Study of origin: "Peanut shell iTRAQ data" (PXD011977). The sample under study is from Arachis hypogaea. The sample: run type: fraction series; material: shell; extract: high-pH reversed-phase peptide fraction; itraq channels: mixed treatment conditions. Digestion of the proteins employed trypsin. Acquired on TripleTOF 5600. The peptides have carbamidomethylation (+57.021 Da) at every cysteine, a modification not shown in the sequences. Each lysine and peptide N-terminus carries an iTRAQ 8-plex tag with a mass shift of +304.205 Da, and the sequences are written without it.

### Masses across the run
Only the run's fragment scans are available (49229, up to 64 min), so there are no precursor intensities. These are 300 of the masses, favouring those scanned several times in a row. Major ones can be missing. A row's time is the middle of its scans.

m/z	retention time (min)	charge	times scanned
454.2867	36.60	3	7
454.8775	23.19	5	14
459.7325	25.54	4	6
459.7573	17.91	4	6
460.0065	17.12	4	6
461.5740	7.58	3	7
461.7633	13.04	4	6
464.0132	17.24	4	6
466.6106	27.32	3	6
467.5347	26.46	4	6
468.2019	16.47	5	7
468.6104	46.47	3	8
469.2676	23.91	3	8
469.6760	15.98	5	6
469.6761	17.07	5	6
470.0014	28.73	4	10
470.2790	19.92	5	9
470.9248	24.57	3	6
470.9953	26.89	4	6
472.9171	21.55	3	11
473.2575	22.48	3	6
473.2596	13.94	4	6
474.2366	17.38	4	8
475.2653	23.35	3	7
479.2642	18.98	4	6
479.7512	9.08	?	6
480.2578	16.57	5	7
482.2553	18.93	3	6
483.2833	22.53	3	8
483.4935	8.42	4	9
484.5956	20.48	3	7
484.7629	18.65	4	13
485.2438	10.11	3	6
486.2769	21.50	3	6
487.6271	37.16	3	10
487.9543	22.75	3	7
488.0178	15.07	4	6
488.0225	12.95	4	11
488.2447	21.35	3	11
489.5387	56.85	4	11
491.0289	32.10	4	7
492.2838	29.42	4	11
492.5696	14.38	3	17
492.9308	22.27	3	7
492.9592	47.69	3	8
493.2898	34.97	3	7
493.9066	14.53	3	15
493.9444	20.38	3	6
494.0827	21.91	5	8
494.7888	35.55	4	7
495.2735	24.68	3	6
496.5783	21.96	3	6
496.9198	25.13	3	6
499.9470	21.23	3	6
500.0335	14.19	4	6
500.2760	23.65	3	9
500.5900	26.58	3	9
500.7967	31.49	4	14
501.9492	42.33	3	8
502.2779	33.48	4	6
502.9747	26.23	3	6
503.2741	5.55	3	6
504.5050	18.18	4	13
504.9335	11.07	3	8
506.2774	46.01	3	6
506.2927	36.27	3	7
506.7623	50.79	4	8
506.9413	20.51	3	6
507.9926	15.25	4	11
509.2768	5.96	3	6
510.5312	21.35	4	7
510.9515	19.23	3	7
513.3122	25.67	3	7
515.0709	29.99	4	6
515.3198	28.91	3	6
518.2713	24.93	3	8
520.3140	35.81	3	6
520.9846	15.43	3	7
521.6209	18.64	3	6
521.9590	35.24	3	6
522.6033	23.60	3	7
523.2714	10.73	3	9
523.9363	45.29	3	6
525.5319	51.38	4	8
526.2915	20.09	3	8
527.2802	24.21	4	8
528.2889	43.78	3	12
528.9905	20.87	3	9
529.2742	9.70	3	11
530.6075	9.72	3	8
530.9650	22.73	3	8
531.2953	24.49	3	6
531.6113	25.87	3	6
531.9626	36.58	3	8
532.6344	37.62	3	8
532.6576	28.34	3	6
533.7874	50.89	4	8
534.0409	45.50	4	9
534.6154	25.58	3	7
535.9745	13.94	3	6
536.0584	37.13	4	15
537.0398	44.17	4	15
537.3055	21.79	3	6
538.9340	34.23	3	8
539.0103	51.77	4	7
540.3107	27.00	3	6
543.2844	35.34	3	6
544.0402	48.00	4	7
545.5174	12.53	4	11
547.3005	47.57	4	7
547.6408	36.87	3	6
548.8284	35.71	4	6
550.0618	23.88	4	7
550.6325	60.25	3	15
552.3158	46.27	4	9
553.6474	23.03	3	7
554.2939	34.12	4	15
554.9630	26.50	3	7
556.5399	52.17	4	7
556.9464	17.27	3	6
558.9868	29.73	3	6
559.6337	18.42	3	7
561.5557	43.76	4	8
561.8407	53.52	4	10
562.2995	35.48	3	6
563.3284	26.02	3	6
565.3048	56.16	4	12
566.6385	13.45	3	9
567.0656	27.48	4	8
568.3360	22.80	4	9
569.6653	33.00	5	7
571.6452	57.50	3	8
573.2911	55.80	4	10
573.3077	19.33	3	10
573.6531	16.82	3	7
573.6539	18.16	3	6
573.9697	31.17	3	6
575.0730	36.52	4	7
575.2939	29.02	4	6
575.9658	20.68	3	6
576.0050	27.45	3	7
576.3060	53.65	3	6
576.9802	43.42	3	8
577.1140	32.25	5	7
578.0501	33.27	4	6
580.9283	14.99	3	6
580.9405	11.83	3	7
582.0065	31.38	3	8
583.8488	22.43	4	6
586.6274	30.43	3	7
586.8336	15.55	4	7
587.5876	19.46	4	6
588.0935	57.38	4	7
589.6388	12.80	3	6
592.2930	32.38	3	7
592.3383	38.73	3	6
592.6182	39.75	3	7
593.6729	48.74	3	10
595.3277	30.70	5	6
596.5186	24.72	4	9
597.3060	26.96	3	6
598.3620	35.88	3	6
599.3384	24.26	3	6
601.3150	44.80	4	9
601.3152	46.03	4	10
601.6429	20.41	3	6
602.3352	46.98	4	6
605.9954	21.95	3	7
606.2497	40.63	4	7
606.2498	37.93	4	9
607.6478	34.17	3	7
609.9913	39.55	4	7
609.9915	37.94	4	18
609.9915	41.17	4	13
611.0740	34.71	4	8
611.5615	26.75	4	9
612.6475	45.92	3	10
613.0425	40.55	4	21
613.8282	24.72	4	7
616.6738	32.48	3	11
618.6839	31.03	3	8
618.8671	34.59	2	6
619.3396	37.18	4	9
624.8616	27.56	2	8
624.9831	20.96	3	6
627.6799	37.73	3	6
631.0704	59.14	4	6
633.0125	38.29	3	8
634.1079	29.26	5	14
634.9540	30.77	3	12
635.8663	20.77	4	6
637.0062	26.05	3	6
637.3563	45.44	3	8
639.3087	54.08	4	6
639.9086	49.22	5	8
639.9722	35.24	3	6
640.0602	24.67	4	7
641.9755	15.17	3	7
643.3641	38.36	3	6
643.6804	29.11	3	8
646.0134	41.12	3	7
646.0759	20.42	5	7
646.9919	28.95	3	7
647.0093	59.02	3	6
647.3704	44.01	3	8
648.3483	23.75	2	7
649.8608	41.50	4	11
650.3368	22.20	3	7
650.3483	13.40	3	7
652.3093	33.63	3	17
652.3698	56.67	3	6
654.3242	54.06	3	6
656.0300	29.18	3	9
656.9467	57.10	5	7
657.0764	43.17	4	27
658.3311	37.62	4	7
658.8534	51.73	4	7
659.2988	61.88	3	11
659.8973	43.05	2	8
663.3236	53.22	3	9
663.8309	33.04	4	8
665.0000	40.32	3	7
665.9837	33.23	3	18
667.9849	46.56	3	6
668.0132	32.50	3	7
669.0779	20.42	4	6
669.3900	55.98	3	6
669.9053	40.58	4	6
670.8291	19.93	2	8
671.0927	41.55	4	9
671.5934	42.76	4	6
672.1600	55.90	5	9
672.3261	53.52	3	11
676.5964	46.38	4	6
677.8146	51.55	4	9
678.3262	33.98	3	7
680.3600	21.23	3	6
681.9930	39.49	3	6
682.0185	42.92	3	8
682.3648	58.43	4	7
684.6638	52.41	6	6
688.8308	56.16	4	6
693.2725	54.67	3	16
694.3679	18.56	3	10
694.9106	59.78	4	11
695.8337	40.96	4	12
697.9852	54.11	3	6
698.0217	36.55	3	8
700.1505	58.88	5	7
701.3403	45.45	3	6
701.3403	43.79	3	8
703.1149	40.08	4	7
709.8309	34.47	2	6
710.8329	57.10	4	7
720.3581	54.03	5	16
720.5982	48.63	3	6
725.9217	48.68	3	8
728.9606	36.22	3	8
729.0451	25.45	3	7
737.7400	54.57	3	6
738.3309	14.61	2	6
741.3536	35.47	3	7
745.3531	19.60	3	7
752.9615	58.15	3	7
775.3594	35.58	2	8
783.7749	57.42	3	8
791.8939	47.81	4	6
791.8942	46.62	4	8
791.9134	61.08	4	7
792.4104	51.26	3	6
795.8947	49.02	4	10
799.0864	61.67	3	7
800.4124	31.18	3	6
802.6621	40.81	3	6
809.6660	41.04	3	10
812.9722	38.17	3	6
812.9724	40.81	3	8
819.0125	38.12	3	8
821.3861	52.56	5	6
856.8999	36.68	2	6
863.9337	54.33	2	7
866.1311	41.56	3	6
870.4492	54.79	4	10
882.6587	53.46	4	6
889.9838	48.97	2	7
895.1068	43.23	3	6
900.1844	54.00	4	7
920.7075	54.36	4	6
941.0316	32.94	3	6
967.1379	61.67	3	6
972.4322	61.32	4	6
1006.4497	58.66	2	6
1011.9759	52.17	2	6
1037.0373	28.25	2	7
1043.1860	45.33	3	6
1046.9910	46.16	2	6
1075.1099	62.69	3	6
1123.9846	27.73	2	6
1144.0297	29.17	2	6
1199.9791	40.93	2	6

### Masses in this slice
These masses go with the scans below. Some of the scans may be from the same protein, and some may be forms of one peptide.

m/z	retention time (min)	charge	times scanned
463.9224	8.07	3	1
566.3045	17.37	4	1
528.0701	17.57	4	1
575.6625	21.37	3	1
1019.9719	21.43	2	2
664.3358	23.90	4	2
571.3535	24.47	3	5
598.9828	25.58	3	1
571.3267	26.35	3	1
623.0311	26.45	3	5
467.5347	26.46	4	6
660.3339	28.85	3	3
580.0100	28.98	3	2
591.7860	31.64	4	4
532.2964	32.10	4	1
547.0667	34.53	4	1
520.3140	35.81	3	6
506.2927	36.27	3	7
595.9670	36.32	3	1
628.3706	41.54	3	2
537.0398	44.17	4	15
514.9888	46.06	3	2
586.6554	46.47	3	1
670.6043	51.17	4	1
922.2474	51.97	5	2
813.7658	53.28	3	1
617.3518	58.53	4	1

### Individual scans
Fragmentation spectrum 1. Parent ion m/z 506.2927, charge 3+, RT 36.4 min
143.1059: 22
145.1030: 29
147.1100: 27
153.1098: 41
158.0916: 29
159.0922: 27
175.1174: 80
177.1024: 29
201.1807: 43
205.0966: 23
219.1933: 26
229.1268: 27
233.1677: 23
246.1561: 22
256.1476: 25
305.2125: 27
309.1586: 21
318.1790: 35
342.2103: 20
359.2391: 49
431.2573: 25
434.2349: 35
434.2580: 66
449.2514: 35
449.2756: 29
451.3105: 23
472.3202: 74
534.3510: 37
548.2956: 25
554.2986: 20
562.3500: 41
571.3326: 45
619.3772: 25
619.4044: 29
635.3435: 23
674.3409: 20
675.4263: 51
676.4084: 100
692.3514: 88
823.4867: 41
Possible peptides: {"SGLIEAAPWIR": "99%"}
Peak identities:
  175.1174 y1
  571.3326 y4
  449.2756 b2
  562.3500 b3
  675.4263 b4
  158.0916 y1-NH3
  229.1268 y3-NH3²⁺
  554.2986 y4-NH3
  431.2573 b2-H2O
  534.3510 a3
  159.0922 immonium W
  305.2125 cleaved tag

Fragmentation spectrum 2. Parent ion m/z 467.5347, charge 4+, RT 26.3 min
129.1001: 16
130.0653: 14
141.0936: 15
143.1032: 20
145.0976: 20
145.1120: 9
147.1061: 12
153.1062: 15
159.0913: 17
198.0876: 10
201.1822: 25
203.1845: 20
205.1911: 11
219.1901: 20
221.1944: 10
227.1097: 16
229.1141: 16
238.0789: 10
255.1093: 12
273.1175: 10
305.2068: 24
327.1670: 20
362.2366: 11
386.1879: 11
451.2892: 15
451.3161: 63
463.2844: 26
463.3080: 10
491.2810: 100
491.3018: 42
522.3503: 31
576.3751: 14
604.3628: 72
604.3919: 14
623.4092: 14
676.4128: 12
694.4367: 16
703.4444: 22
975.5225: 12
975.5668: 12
Possible peptides: {"WIVQSGVVATAK": "99%"}
Peak identities:
  451.3161 y1
  522.3503 y2
  623.4092 y3
  694.4367 y4
  491.3018 b1
  604.3628 b2
  703.4444 b3
  975.5668 b6
  676.4128 y4-H2O
  463.3080 a1
  576.3751 a2
  463.2844 precursor-NH3⁴⁺
  255.1093 int. QSG-H2O
  273.1175 int. QSG
  159.0913 immonium W
  305.2068 cleaved tag

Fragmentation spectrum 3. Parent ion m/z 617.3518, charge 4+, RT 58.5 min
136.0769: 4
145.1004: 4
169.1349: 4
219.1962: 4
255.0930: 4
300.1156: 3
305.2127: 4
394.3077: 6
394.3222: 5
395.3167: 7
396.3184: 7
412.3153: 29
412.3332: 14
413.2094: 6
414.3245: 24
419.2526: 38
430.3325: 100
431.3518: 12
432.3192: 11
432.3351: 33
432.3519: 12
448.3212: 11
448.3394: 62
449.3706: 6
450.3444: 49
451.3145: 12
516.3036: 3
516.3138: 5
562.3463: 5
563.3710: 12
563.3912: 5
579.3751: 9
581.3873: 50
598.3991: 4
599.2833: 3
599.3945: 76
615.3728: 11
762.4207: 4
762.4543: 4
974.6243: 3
Possible peptides: {"NPVFVLSETLAVEALQK": "90%"}
Peak identities:
  451.3145 y1
  579.3751 y2
  419.2526 b1
  516.3036 b2
  615.3728 b3
  762.4543 b4
  562.3463 y2-NH3
  305.2127 cleaved tag

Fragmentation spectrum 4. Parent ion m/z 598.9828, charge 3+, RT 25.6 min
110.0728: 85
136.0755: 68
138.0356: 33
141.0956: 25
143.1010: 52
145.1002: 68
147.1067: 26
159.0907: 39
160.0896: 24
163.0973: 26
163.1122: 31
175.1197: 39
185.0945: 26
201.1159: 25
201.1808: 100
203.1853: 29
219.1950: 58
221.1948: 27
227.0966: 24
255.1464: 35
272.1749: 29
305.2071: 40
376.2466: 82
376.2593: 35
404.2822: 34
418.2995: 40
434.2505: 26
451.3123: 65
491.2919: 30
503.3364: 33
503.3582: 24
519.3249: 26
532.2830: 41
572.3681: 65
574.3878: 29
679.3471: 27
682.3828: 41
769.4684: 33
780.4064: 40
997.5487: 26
Possible peptides: {"YASATPMPPSILSR": "60%", "VCESHSKSPR": "15%", "something else": "25%"}
More than one sequence is compatible with the scan.
Peak identities for the first candidate:
  175.1197 y1
  769.4684 y7
  997.5487 y9
  679.3471 b4-H2O
  780.4064 b5-H2O
  136.0755 immonium Y
  305.2071 cleaved tag

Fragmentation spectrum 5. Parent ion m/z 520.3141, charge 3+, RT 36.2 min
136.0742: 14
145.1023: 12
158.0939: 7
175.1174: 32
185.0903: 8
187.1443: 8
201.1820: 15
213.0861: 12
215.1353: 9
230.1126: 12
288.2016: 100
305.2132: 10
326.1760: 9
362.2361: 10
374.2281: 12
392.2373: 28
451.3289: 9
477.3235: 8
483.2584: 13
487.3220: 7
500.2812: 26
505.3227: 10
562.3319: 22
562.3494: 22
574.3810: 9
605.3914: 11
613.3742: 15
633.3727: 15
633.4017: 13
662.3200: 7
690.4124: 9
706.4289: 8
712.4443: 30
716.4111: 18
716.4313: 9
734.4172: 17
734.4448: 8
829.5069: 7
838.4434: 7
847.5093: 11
Possible peptides: {"SLGATLVIPDIR": "99%"}
Peak identities:
  175.1174 y1
  288.2016 y2
  500.2812 y4
  613.3742 y5
  712.4443 y6
  392.2373 b1
  505.3227 b2
  562.3494 b3
  633.4017 b4
  734.4448 b5
  847.5093 b6
  158.0939 y1-NH3
  483.2584 y4-NH3
  487.3220 b2-H2O
  716.4313 b5-H2O
  829.5069 b6-H2O
  477.3235 a2
  605.3914 a4
  706.4289 a5
  185.0903 int. PD-CO
  187.1443 int. TL-CO
  213.0861 int. PD
  215.1353 int. TL
  230.1126 int. GAT
  305.2132 cleaved tag

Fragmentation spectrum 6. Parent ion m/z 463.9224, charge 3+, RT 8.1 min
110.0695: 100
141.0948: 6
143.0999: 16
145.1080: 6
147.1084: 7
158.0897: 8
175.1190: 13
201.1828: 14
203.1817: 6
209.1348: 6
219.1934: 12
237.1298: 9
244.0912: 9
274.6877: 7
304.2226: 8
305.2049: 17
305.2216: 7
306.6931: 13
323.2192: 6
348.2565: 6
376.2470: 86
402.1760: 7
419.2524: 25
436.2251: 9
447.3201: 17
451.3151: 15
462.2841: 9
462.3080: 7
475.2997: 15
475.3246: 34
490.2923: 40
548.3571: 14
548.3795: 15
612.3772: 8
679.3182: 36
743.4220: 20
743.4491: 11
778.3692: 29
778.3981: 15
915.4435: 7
Possible peptides: {"AVHVNENFR": "99%"}
Peak identities:
  175.1190 y1
  436.2251 y3
  679.3182 y5
  778.3981 y6
  915.4435 y7
  376.2470 b1
  475.3246 b2
  612.3772 b3
  306.6931 b3²⁺
  158.0897 y1-NH3
  348.2565 a1
  447.3201 a2
  244.0912 int. NE
  110.0695 immonium H

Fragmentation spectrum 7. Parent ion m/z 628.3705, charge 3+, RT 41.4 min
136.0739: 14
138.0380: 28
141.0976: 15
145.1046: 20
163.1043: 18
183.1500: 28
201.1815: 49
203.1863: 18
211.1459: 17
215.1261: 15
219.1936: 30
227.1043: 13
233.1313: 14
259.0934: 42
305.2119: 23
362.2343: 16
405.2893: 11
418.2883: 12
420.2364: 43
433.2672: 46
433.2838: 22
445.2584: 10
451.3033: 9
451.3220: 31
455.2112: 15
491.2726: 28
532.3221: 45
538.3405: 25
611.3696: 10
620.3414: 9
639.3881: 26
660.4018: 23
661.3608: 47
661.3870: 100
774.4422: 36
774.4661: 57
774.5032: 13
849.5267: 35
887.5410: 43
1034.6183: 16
Possible peptides: {"GAVEILFPLTSK": "99%"}
Peak identities:
  451.3220 y1
  538.3405 y2
  639.3881 y3
  849.5267 y5
  362.2343 b1
  433.2672 b2
  532.3221 b3
  661.3870 b4
  774.4661 b5
  887.5410 b6
  1034.6183 b7
  405.2893 a2
  183.1500 int. PL-CO
  211.1459 int. PL
  305.2119 cleaved tag

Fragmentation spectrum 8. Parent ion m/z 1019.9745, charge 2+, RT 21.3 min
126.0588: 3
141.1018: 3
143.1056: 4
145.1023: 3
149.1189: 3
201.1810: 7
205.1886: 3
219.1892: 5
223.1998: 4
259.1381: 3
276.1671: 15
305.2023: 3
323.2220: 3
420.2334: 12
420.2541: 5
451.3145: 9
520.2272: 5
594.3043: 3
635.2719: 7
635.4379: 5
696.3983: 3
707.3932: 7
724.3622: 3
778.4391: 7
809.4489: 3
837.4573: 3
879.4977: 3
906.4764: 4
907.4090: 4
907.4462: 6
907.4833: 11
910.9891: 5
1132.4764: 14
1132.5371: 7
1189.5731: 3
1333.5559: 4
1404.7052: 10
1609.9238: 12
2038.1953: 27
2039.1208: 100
Possible peptides: {"DSSIAEPVWDDEDTR": "99%"}
Peak identities:
  276.1671 y2
  520.2272 y4
  635.2719 y5
  1132.4764 y9
  420.2334 b1
  594.3043 b3
  707.3932 b4
  778.4391 b5
  907.4833 b6
  1404.7052 b10
  259.1381 y2-NH3

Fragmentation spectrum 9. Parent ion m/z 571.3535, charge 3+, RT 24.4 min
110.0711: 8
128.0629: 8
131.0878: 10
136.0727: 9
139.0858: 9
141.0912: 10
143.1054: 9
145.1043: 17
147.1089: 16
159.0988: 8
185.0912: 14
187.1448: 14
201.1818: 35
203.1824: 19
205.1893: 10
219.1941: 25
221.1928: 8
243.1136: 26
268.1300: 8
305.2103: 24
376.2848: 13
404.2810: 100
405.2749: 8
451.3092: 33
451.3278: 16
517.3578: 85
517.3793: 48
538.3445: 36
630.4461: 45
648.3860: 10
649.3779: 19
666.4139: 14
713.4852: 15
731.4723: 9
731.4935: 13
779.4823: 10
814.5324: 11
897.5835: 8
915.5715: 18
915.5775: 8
Possible peptides: {"VILTTTLQSK": "99%"}
Peak identities:
  451.3092 y1
  538.3445 y2
  666.4139 y3
  779.4823 y4
  404.2810 b1
  517.3578 b2
  630.4461 b3
  731.4935 b4
  648.3860 y3-H2O
  649.3779 y3-NH3
  713.4852 b4-H2O
  814.5324 b5-H2O
  915.5775 b6-H2O
  376.2848 a1
  305.2103 cleaved tag

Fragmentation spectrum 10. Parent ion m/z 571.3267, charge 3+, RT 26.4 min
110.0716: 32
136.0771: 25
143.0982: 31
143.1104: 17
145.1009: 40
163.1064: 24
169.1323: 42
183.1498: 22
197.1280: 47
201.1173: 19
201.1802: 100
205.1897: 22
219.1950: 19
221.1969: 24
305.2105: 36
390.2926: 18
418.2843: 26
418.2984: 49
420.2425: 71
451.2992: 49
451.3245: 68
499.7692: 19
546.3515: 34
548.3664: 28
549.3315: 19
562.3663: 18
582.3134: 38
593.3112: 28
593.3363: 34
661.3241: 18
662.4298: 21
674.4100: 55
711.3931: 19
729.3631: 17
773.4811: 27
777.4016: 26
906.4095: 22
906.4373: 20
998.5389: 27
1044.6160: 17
Possible peptides: {"LQQVVEMEK": "99%"}
Peak identities:
  451.3245 y1
  711.3931 y3
  418.2984 b1
  546.3515 b2
  674.4100 b3
  773.4811 b4
  562.3663 y2-H2O
  390.2926 a1
  305.2105 cleaved tag

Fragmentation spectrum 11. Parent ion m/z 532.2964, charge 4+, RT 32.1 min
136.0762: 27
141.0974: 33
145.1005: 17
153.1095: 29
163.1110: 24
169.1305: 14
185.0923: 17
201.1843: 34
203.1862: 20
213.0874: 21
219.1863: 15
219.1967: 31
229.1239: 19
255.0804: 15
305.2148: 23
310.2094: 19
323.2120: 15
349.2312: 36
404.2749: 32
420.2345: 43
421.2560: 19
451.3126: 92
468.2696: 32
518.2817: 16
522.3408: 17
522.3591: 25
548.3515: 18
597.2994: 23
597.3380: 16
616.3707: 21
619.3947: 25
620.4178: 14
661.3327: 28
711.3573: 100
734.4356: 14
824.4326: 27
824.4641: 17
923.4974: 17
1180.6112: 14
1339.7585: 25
Possible peptides: {"YENLVEAGVIDPAK": "99%"}
Peak identities:
  451.3126 y1
  522.3591 y2
  619.3947 y3
  310.2094 y3²⁺
  734.4356 y4
  468.2696 b1
  597.2994 b2
  711.3573 b3
  824.4326 b4
  923.4974 b5
  1180.6112 b8
  136.0762 immonium Y

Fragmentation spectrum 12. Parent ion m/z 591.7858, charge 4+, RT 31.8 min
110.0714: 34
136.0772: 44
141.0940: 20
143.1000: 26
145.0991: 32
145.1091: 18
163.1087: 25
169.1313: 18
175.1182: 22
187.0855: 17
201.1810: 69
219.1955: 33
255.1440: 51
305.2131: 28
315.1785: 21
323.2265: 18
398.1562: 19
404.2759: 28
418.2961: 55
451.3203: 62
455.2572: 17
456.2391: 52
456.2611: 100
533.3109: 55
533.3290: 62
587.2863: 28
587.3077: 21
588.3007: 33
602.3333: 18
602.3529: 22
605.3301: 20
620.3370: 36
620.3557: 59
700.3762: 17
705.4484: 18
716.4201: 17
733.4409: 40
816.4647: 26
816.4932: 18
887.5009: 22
Possible peptides: {"LDSLTASQEDADNIMPSPR": "90%"}
Peak identities:
  175.1182 y1
  456.2611 y4
  587.2863 y5
  700.3762 y6
  418.2961 b1
  533.3290 b2
  620.3557 b3
  733.4409 b4
  255.1440 y2-NH3
  602.3529 b3-H2O
  816.4647 b5-H2O
  887.5009 b6-H2O
  705.4484 a4
  305.2131 cleaved tag

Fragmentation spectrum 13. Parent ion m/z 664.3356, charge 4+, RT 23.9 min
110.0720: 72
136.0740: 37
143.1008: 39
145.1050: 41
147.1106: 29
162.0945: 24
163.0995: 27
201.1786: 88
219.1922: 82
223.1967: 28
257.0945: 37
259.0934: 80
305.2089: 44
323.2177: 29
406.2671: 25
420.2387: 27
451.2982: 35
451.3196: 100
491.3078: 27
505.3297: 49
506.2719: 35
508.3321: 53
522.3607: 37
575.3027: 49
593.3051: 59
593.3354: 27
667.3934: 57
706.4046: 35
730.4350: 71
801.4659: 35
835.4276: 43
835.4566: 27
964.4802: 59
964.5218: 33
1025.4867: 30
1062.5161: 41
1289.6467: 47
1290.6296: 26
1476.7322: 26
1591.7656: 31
Possible peptides: {"SNSLEEVDSVVEEEHSEK": "99%"}
Peak identities:
  451.3196 y1
  667.3934 y3
  1062.5161 y6
  1290.6296 y8
  1476.7322 y10
  1591.7656 y11
  506.2719 b2
  593.3051 b3
  706.4046 b4
  835.4566 b5
  964.4802 b6
  575.3027 b3-H2O
  110.0720 immonium H
  305.2089 cleaved tag

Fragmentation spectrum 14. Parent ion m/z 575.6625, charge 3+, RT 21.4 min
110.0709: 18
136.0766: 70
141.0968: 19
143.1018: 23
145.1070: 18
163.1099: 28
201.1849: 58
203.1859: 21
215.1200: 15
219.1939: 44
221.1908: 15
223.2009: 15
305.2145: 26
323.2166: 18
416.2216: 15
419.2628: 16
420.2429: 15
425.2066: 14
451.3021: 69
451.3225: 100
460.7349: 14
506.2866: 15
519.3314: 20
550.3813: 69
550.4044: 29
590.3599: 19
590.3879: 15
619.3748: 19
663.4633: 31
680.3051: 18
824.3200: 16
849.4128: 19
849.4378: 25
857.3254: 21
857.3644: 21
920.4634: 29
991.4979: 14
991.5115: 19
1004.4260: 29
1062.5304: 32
Possible peptides: {"NSLDDAAALVK": "99%"}
Peak identities:
  451.3225 y1
  550.3813 y2
  663.4633 y3
  419.2628 b1
  506.2866 b2
  619.3748 b3
  849.4378 b5
  920.4634 b6
  991.4979 b7
  1062.5304 b8
  305.2145 cleaved tag

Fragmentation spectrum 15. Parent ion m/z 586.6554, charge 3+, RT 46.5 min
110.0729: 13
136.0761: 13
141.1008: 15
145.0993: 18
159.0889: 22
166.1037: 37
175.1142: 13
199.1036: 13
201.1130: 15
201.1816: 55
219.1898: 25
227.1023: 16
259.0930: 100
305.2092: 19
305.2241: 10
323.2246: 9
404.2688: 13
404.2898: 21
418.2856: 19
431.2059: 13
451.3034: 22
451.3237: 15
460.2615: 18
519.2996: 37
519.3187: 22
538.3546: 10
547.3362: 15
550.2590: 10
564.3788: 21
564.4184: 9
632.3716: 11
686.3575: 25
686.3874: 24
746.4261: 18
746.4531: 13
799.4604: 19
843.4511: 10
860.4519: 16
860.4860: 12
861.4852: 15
Possible peptides: {"VDLNNVLPEWVR": "99%"}
Peak identities:
  175.1142 y1
  460.2615 y3
  686.3575 y5
  799.4604 y6
  404.2898 b1
  519.2996 b2
  632.3716 b3
  746.4261 b4
  860.4860 b5
  843.4511 b5-NH3
  159.0889 immonium W
  305.2092 cleaved tag

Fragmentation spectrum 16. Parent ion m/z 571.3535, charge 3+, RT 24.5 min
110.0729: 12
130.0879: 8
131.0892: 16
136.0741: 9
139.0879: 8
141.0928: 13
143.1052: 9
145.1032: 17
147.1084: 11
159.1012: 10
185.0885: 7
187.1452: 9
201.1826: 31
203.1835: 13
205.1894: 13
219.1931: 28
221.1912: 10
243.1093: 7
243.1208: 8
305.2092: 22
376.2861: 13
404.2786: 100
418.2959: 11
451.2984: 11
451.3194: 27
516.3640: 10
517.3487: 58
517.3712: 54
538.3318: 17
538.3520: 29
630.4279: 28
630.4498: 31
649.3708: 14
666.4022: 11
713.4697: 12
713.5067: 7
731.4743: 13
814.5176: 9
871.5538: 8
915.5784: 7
Same precursor as scan 9 and at about the same time. Recurring here: that scan's b1, b3, y1, y2 and y3.
Possible peptides: {"VILTTTLQSK": "99%"}
Peak identities:
  451.3194 y1
  538.3520 y2
  666.4022 y3
  404.2786 b1
  517.3712 b2
  630.4498 b3
  731.4743 b4
  649.3708 y3-NH3
  713.4697 b4-H2O
  814.5176 b5-H2O
  915.5784 b6-H2O
  376.2861 a1
  305.2092 cleaved tag

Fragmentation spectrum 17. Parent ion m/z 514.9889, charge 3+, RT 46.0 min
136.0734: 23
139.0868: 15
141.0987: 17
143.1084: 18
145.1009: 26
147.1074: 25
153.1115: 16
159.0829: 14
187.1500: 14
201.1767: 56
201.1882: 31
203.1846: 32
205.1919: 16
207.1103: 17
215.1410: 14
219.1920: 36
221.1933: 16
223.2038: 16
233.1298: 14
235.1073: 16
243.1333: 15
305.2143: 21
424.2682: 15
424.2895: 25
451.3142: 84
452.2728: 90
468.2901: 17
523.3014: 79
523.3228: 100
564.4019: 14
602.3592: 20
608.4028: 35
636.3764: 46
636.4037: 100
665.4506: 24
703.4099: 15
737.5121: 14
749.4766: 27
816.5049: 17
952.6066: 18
Possible peptides: {"FALLETIK": "99%"}
Peak identities:
  451.3142 y1
  564.4019 y2
  665.4506 y3
  452.2728 b1
  523.3228 b2
  636.4037 b3
  749.4766 b4
  424.2895 a1
  608.4028 a3
  215.1410 int. TI
  243.1333 int. LE
  305.2143 cleaved tag

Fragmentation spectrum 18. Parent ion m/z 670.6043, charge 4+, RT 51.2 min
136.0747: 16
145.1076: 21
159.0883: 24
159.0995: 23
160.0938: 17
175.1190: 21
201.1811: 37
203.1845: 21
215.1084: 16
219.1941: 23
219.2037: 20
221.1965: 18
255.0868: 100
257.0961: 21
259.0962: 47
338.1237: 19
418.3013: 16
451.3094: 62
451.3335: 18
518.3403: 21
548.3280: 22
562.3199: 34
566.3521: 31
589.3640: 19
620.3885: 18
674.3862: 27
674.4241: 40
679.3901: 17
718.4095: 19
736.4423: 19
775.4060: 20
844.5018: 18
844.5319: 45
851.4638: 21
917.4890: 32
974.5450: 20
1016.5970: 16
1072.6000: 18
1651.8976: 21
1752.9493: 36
Possible peptides: {"VNAEGAALQGSGWVWLGLDK": "90%"}
Peak identities:
  451.3094 y1
  566.3521 y2
  736.4423 y4
  518.3403 b2
  589.3640 b3
  718.4095 b4
  775.4060 b5
  917.4890 b7
  548.3280 y2-H2O
  1072.6000 y18-H2O²⁺

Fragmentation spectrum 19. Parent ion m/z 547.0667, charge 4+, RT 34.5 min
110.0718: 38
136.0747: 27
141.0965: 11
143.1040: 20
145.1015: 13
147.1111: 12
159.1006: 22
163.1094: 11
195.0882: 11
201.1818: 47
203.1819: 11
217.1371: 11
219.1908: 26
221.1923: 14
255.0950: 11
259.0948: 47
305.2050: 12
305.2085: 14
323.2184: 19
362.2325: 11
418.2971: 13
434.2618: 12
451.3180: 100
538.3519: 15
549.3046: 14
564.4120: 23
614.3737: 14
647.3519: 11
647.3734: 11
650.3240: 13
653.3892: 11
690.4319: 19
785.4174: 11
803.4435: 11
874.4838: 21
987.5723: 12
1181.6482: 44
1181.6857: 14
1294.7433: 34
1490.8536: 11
Possible peptides: {"GGEVVGALHGIPVMLK": "99%"}
Peak identities:
  451.3180 y1
  564.4120 y2
  362.2325 b1
  647.3734 b4
  803.4435 b6
  874.4838 b7
  987.5723 b8
  1181.6482 b10
  1294.7433 b11
  1490.8536 b13
  1181.6857 y8-NH3
  785.4174 b6-H2O
  195.0882 int. HG
  110.0718 immonium H
  305.2085 cleaved tag

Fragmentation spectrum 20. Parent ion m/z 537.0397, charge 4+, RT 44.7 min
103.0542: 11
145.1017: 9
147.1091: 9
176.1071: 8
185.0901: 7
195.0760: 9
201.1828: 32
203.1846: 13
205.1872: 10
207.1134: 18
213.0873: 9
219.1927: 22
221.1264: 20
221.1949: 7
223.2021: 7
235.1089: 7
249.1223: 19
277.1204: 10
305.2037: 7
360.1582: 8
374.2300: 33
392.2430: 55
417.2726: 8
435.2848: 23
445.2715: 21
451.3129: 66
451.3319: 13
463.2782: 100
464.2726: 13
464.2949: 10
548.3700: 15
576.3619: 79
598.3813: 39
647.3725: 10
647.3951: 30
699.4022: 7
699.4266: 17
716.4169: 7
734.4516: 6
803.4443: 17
Possible peptides: {"SALASSFETTFTFK": "99%"}
Peak identities:
  451.3129 y1
  598.3813 y2
  699.4266 y3
  392.2430 b1
  463.2782 b2
  576.3619 b3
  647.3951 b4
  445.2715 b2-H2O
  716.4169 b5-H2O
  803.4443 b6-H2O
  435.2848 a2
  548.3700 a3
  207.1134 int. SF-CO
  221.1264 int. TF-CO
  235.1089 int. SF
  249.1223 int. TF
  277.1204 int. FE

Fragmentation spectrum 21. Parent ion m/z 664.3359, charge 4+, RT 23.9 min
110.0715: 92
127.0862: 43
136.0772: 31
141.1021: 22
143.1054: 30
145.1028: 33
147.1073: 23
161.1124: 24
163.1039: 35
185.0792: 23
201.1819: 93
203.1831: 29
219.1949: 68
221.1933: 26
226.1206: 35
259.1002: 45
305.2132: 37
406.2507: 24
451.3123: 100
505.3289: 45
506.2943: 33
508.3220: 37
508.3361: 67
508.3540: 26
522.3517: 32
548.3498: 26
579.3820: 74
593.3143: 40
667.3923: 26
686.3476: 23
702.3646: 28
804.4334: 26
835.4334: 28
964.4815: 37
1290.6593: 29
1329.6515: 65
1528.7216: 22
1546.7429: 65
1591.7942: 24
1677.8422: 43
Same precursor as scan 13 and at about the same time. Shared peaks include scan 13's b3, b6, y1, y3 and y11.
Possible peptides: {"SNSLEEVDSVVEEEHSEK": "99%"}
Peak identities:
  451.3123 y1
  667.3923 y3
  804.4334 y4
  1290.6593 y8
  1591.7942 y11
  506.2943 b2
  593.3143 b3
  835.4334 b5
  964.4815 b6
  686.3476 y9-H2O²⁺
  110.0715 immonium H
  305.2132 cleaved tag

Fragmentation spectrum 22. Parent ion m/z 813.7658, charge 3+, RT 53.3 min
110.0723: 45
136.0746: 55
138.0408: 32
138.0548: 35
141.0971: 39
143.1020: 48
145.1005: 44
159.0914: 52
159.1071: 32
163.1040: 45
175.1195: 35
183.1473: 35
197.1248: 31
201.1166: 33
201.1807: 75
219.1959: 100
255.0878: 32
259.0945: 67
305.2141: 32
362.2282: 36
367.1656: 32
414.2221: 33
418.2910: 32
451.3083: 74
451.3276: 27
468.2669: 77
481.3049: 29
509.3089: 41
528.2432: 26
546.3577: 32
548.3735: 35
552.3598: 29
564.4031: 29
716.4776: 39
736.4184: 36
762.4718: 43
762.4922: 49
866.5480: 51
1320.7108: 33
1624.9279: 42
Possible peptides: {"GFLNSDETLFTFPLTK as its M+1 isotope": "85%", "something else": "15%"}
Peak identities:
  451.3083 y1
  552.3598 y2
  762.4922 y4
  362.2282 b1
  736.4184 b4
  481.3049 a2
  305.2141 cleaved tag

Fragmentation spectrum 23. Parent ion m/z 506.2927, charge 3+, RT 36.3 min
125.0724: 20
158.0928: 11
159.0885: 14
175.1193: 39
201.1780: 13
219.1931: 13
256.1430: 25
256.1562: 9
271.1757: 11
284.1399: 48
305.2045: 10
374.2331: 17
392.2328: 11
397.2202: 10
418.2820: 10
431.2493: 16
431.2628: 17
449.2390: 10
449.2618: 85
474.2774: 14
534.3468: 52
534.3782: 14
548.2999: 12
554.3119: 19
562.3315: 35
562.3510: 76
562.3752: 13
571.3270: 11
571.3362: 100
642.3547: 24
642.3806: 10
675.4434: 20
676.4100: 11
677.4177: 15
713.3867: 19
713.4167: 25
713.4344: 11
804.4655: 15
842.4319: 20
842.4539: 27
The same precursor as scan 1 and at about the same time. Shared peaks include that scan's b3, y1 and y4.
Possible peptides: {"SGLIEAAPWIR": "99%"}
Peak identities:
  175.1193 y1
  474.2774 y3
  571.3362 y4
  642.3806 y5
  713.4167 y6
  842.4539 y7
  392.2328 b1
  449.2618 b2
  562.3510 b3
  675.4434 b4
  804.4655 b5
  158.0928 y1-NH3
  271.1757 y2-NH3
  554.3119 y4-NH3
  431.2493 b2-H2O
  534.3468 a3
  256.1430 int. PW-CO
  284.1399 int. PW
  397.2202 int. PWI

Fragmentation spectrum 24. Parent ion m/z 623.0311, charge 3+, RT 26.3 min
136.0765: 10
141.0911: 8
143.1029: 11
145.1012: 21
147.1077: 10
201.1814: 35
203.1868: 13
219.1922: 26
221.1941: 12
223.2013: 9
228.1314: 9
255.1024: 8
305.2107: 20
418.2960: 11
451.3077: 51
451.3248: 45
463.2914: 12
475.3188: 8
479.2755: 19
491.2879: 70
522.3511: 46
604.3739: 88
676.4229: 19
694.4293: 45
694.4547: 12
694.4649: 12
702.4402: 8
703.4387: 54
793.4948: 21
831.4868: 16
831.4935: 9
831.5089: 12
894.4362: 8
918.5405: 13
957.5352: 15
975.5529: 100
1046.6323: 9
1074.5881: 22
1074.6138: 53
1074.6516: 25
The same neutral mass as scan 2, in a different charge state and at about the same time. Shared peaks include that scan's b2, b3, b6, y1, y2 and y4.
Possible peptides: {"WIVQSGVVATAK": "99%"}
Peak identities:
  451.3248 y1
  522.3511 y2
  694.4293 y4
  793.4948 y5
  475.3188 y7²⁺
  491.2879 b1
  604.3739 b2
  703.4387 b3
  831.5089 b4
  918.5405 b5
  975.5529 b6
  1074.6138 b7
  676.4229 y4-H2O
  957.5352 b6-H2O
  463.2914 a1
  1046.6323 a7
  228.1314 int. VQ
  305.2107 cleaved tag

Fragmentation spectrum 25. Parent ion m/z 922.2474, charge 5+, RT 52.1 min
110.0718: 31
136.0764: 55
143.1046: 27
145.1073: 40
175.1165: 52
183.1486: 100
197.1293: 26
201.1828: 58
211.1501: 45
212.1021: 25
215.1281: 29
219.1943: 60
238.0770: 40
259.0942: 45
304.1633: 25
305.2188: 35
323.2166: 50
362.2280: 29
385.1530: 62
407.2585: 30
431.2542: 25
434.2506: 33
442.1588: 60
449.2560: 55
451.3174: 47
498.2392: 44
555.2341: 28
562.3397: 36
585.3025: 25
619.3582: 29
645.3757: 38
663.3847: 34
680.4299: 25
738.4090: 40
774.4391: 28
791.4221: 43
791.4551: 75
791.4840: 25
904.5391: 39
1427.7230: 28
Possible peptides: none found

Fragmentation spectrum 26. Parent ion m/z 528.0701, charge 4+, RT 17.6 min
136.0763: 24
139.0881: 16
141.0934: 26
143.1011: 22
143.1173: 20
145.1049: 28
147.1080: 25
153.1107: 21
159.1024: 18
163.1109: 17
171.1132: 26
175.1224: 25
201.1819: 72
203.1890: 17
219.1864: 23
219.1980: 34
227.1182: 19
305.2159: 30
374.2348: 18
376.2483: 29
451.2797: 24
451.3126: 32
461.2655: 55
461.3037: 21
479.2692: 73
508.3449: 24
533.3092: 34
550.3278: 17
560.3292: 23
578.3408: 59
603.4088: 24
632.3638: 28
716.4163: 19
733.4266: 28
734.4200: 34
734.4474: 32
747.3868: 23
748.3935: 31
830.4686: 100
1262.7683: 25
Possible peptides: {"SSVVGIKPTVGLTSR": "99%"}
Peak identities:
  175.1224 y1
  533.3092 y5
  632.3638 y6
  733.4266 y7
  830.4686 y8
  1262.7683 y9
  479.2692 b2
  578.3408 b3
  734.4474 b5
  461.2655 b2-H2O
  560.3292 b3-H2O
  716.4163 b5-H2O
  451.2797 a2
  143.1173 int. GI-CO
  171.1132 int. GI
  603.4088 int. GIK
  305.2159 cleaved tag

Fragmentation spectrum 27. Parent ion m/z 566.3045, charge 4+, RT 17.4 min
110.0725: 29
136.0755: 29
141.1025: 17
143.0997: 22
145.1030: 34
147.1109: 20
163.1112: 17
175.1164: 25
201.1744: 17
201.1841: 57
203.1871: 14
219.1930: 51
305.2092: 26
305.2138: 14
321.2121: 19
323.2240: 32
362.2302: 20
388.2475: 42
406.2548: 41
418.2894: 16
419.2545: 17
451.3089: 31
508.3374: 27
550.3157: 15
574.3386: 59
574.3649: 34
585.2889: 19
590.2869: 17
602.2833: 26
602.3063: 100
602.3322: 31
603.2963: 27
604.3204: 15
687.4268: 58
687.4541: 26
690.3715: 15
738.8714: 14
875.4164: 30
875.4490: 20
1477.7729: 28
Possible peptides: {"TPALVPDDKDPGWSR": "99%"}
Peak identities:
  175.1164 y1
  602.3063 y5
  690.3715 y9²⁺
  738.8714 y10²⁺
  406.2548 b1
  574.3386 b3
  687.4268 b4
  585.2889 y5-NH3
  305.2092 cleaved tag

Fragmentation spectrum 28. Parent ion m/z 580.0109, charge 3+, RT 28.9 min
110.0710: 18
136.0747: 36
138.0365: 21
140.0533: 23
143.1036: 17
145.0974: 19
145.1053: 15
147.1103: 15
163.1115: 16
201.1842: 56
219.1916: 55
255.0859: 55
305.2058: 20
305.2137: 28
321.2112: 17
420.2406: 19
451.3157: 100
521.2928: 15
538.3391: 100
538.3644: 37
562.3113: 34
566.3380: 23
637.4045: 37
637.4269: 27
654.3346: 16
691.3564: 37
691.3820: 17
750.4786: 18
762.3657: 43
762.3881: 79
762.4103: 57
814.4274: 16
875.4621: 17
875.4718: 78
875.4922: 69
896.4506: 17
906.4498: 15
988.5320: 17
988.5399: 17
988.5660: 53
Possible peptides: {"GEAEAILLVSK": "99%"}
Peak identities:
  451.3157 y1
  538.3391 y2
  637.4269 y3
  750.4786 y4
  562.3113 b3
  691.3564 b4
  762.3881 b5
  875.4718 b6
  988.5660 b7
  305.2137 cleaved tag

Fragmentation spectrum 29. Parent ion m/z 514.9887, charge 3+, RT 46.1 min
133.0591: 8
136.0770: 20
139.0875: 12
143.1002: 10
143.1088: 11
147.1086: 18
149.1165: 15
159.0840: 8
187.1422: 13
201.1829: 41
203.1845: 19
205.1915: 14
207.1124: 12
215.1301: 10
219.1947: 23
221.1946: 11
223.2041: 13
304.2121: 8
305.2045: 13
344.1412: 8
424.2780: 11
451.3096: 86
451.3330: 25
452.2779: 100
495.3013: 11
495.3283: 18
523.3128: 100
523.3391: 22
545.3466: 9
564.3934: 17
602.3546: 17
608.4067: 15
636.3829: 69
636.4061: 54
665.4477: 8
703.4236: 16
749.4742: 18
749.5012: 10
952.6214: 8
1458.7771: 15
Same precursor as scan 17 and at about the same time. Recurring here: that scan's b1, b2, b3, b4, y1, y2 and y3.
Possible peptides: {"FALLETIK": "99%"}
Peak identities:
  451.3096 y1
  564.3934 y2
  665.4477 y3
  452.2779 b1
  523.3128 b2
  636.4061 b3
  749.4742 b4
  424.2780 a1
  495.3283 a2
  608.4067 a3
  305.2045 cleaved tag

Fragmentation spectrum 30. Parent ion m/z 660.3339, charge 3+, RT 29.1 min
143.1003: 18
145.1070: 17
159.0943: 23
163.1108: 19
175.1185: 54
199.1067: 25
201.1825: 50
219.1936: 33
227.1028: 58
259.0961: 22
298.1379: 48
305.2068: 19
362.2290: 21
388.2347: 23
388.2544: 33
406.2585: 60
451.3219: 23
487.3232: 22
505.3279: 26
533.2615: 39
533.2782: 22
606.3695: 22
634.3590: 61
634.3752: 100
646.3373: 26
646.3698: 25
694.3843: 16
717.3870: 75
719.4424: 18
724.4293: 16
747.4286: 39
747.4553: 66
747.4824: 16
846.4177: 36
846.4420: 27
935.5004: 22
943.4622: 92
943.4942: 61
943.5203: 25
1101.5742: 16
Possible peptides: {"TVELMGTPEAISAAER": "99%"}
Peak identities:
  175.1185 y1
  533.2615 y5
  646.3373 y6
  717.3870 y7
  846.4420 y8
  943.4942 y9
  1101.5742 y11
  406.2585 b1
  505.3279 b2
  634.3752 b3
  747.4553 b4
  935.5004 b6
  487.3232 b2-H2O
  606.3695 a3
  199.1067 int. TP
  227.1028 int. PE
  298.1379 int. PEA
  305.2068 cleaved tag

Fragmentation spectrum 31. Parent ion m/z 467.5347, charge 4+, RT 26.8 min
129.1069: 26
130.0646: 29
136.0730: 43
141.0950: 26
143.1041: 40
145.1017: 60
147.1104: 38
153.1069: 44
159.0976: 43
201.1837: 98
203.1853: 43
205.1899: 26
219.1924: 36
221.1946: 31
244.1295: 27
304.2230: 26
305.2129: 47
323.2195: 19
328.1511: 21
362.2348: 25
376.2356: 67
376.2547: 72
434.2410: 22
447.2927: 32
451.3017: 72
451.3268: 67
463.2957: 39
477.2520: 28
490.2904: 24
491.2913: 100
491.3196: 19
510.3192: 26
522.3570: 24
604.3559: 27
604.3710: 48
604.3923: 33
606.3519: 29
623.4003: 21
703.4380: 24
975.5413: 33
Same precursor as scan 2 and at about the same time. Recurring here: scan 2's b1, b2, b3, y1, y2 and y3.
Possible peptides: {"WIVQSGVVATAK": "99%"}
Peak identities:
  451.3268 y1
  522.3570 y2
  623.4003 y3
  491.2913 b1
  604.3710 b2
  703.4380 b3
  975.5413 b6
  510.3192 y8-NH3²⁺
  244.1295 int. SGV
  305.2129 cleaved tag

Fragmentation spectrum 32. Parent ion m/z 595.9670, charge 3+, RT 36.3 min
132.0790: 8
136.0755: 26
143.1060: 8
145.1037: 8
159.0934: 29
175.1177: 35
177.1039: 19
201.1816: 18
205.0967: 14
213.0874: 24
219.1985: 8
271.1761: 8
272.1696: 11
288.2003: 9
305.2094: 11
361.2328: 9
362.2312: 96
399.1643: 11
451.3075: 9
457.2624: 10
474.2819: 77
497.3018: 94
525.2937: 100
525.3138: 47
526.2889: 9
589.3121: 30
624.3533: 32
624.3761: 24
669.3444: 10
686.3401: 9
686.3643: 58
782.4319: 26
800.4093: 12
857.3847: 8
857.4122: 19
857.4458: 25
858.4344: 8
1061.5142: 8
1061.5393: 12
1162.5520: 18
Possible peptides: {"GYVTGFGNPDWLR": "99%"}
Peak identities:
  175.1177 y1
  288.2003 y2
  474.2819 y3
  589.3121 y4
  686.3643 y5
  800.4093 y6
  857.4122 y7
  1061.5142 y9
  1162.5520 y10
  362.2312 b1
  525.2937 b2
  624.3761 b3
  782.4319 b5
  271.1761 y2-NH3
  457.2624 y3-NH3
  669.3444 y5-NH3
  497.3018 a2
  177.1039 int. GF-CO
  205.0967 int. GF
  213.0874 int. PD
  399.1643 int. PDW
  136.0755 immonium Y
  159.0934 immonium W
  305.2094 cleaved tag
  526.2889 b2+i

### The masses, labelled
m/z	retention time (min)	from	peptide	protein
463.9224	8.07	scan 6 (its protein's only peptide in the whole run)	AVHVNENFR	Thylakoid lumenal protein (A0A444Z8Z4) (rests on one peptide)
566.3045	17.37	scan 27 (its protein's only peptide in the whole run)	TPALVPDDKDPGWSR	J domain-containing protein (A0A445C2B4) (rests on one peptide)
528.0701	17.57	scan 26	SSVVGIKPTVGLTSR	Amidase domain-containing protein (A0A445E3H1)
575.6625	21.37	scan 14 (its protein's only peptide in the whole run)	NSLDDAAALVK	Uncharacterized protein (A0A445A1H7) (rests on one peptide)
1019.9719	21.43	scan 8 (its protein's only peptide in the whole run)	DSSIAEPVWDDEDTR	MIF4G domain-containing protein (A0A445A0R5) (rests on one peptide)
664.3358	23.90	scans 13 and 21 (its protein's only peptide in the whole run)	SNSLEEVDSVVEEEHSEK	Helicase ATP-binding domain-containing protein (A0A444Z404) (rests on one peptide)
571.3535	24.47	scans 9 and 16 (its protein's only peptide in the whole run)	VILTTTLQSK	TF-B3 domain-containing protein (A0A445A994) (rests on one peptide)
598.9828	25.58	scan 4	YASATPMPPSILSR (uncertain)	Nucleobase-ascorbate transporter (A0A445AUI9), if the peptide is right
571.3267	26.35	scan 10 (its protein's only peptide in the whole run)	LQQVVEMEK	Trihelix transcription factor (A0A444XH78) (rests on one peptide)
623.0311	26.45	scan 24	WIVQSGVVATAK	Legume lectin domain-containing protein (A0A445CGD5)
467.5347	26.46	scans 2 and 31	WIVQSGVVATAK	Legume lectin domain-containing protein (A0A445CGD5)
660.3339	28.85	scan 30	TVELMGTPEAISAAER	Major facilitator superfamily (MFS) profile domain-containing protein (A0A445CXA7)
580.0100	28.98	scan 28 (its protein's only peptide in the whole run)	GEAEAILLVSK	Band 7 domain-containing protein (A0A445EIG7) (rests on one peptide)
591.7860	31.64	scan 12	LDSLTASQEDADNIMPSPR	Peroxidase (A0A445B449)
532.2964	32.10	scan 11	YENLVEAGVIDPAK	RuBisCO large subunit-binding protein subunit alpha (A0A445E4X3)
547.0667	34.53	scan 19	GGEVVGALHGIPVMLK	Amidase domain-containing protein (A0A445E3H1)
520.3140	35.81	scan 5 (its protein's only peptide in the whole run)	SLGATLVIPDIR	O-fucosyltransferase family protein (A0A444XBP1) (rests on one peptide)
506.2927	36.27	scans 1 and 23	SGLIEAAPWIR	Nucleobase-ascorbate transporter (A0A445AUI9)
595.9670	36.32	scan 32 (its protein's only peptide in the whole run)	GYVTGFGNPDWLR	Amidase domain-containing protein (A0A445BKB2) (rests on one peptide)
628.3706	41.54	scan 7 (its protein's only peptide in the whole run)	GAVEILFPLTSK	Serine/threonine-protein kinase BSK1-like TPR repeats domain-containing protein (A0A445CNZ8) (rests on one peptide)
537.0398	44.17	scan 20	SALASSFETTFTFK	Legume lectin domain-containing protein (A0A445CGD5)
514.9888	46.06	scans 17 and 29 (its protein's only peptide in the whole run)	FALLETIK	GLB1 (rests on one peptide)
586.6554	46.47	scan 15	VDLNNVLPEWVR	Legume lectin domain-containing protein (A0A445CGD5)
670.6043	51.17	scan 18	VNAEGAALQGSGWVWLGLDK	Superoxide dismutase (A0A445B5S3)
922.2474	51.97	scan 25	unknown	-
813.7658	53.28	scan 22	GFLNSDETLFTFPLTK as its M+1 isotope	Peroxidase (A0A445B449)
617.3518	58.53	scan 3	NPVFVLSETLAVEALQK	CBS domain-containing protein (A0A444XWK4)

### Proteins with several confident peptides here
- Scans 2, 15, 20, 24 and 31: 3 peptides of Legume lectin domain-containing protein (Ahy_A07g036498, A0A445CGD5). These scans cover residues 63-76, 158-169 and 197-208 of its 278 residues.
- Scans 12 and 22: 2 peptides of Peroxidase (Ahy_A10g047994, A0A445B449). These scans cover residues 149-167 and 265-280 of its 344 residues.
- Scans 19 and 26: 2 peptides of Amidase domain-containing protein (Ahy_A03g016451, A0A445E3H1). These scans cover residues 96-111 and 224-238 of its 523 residues.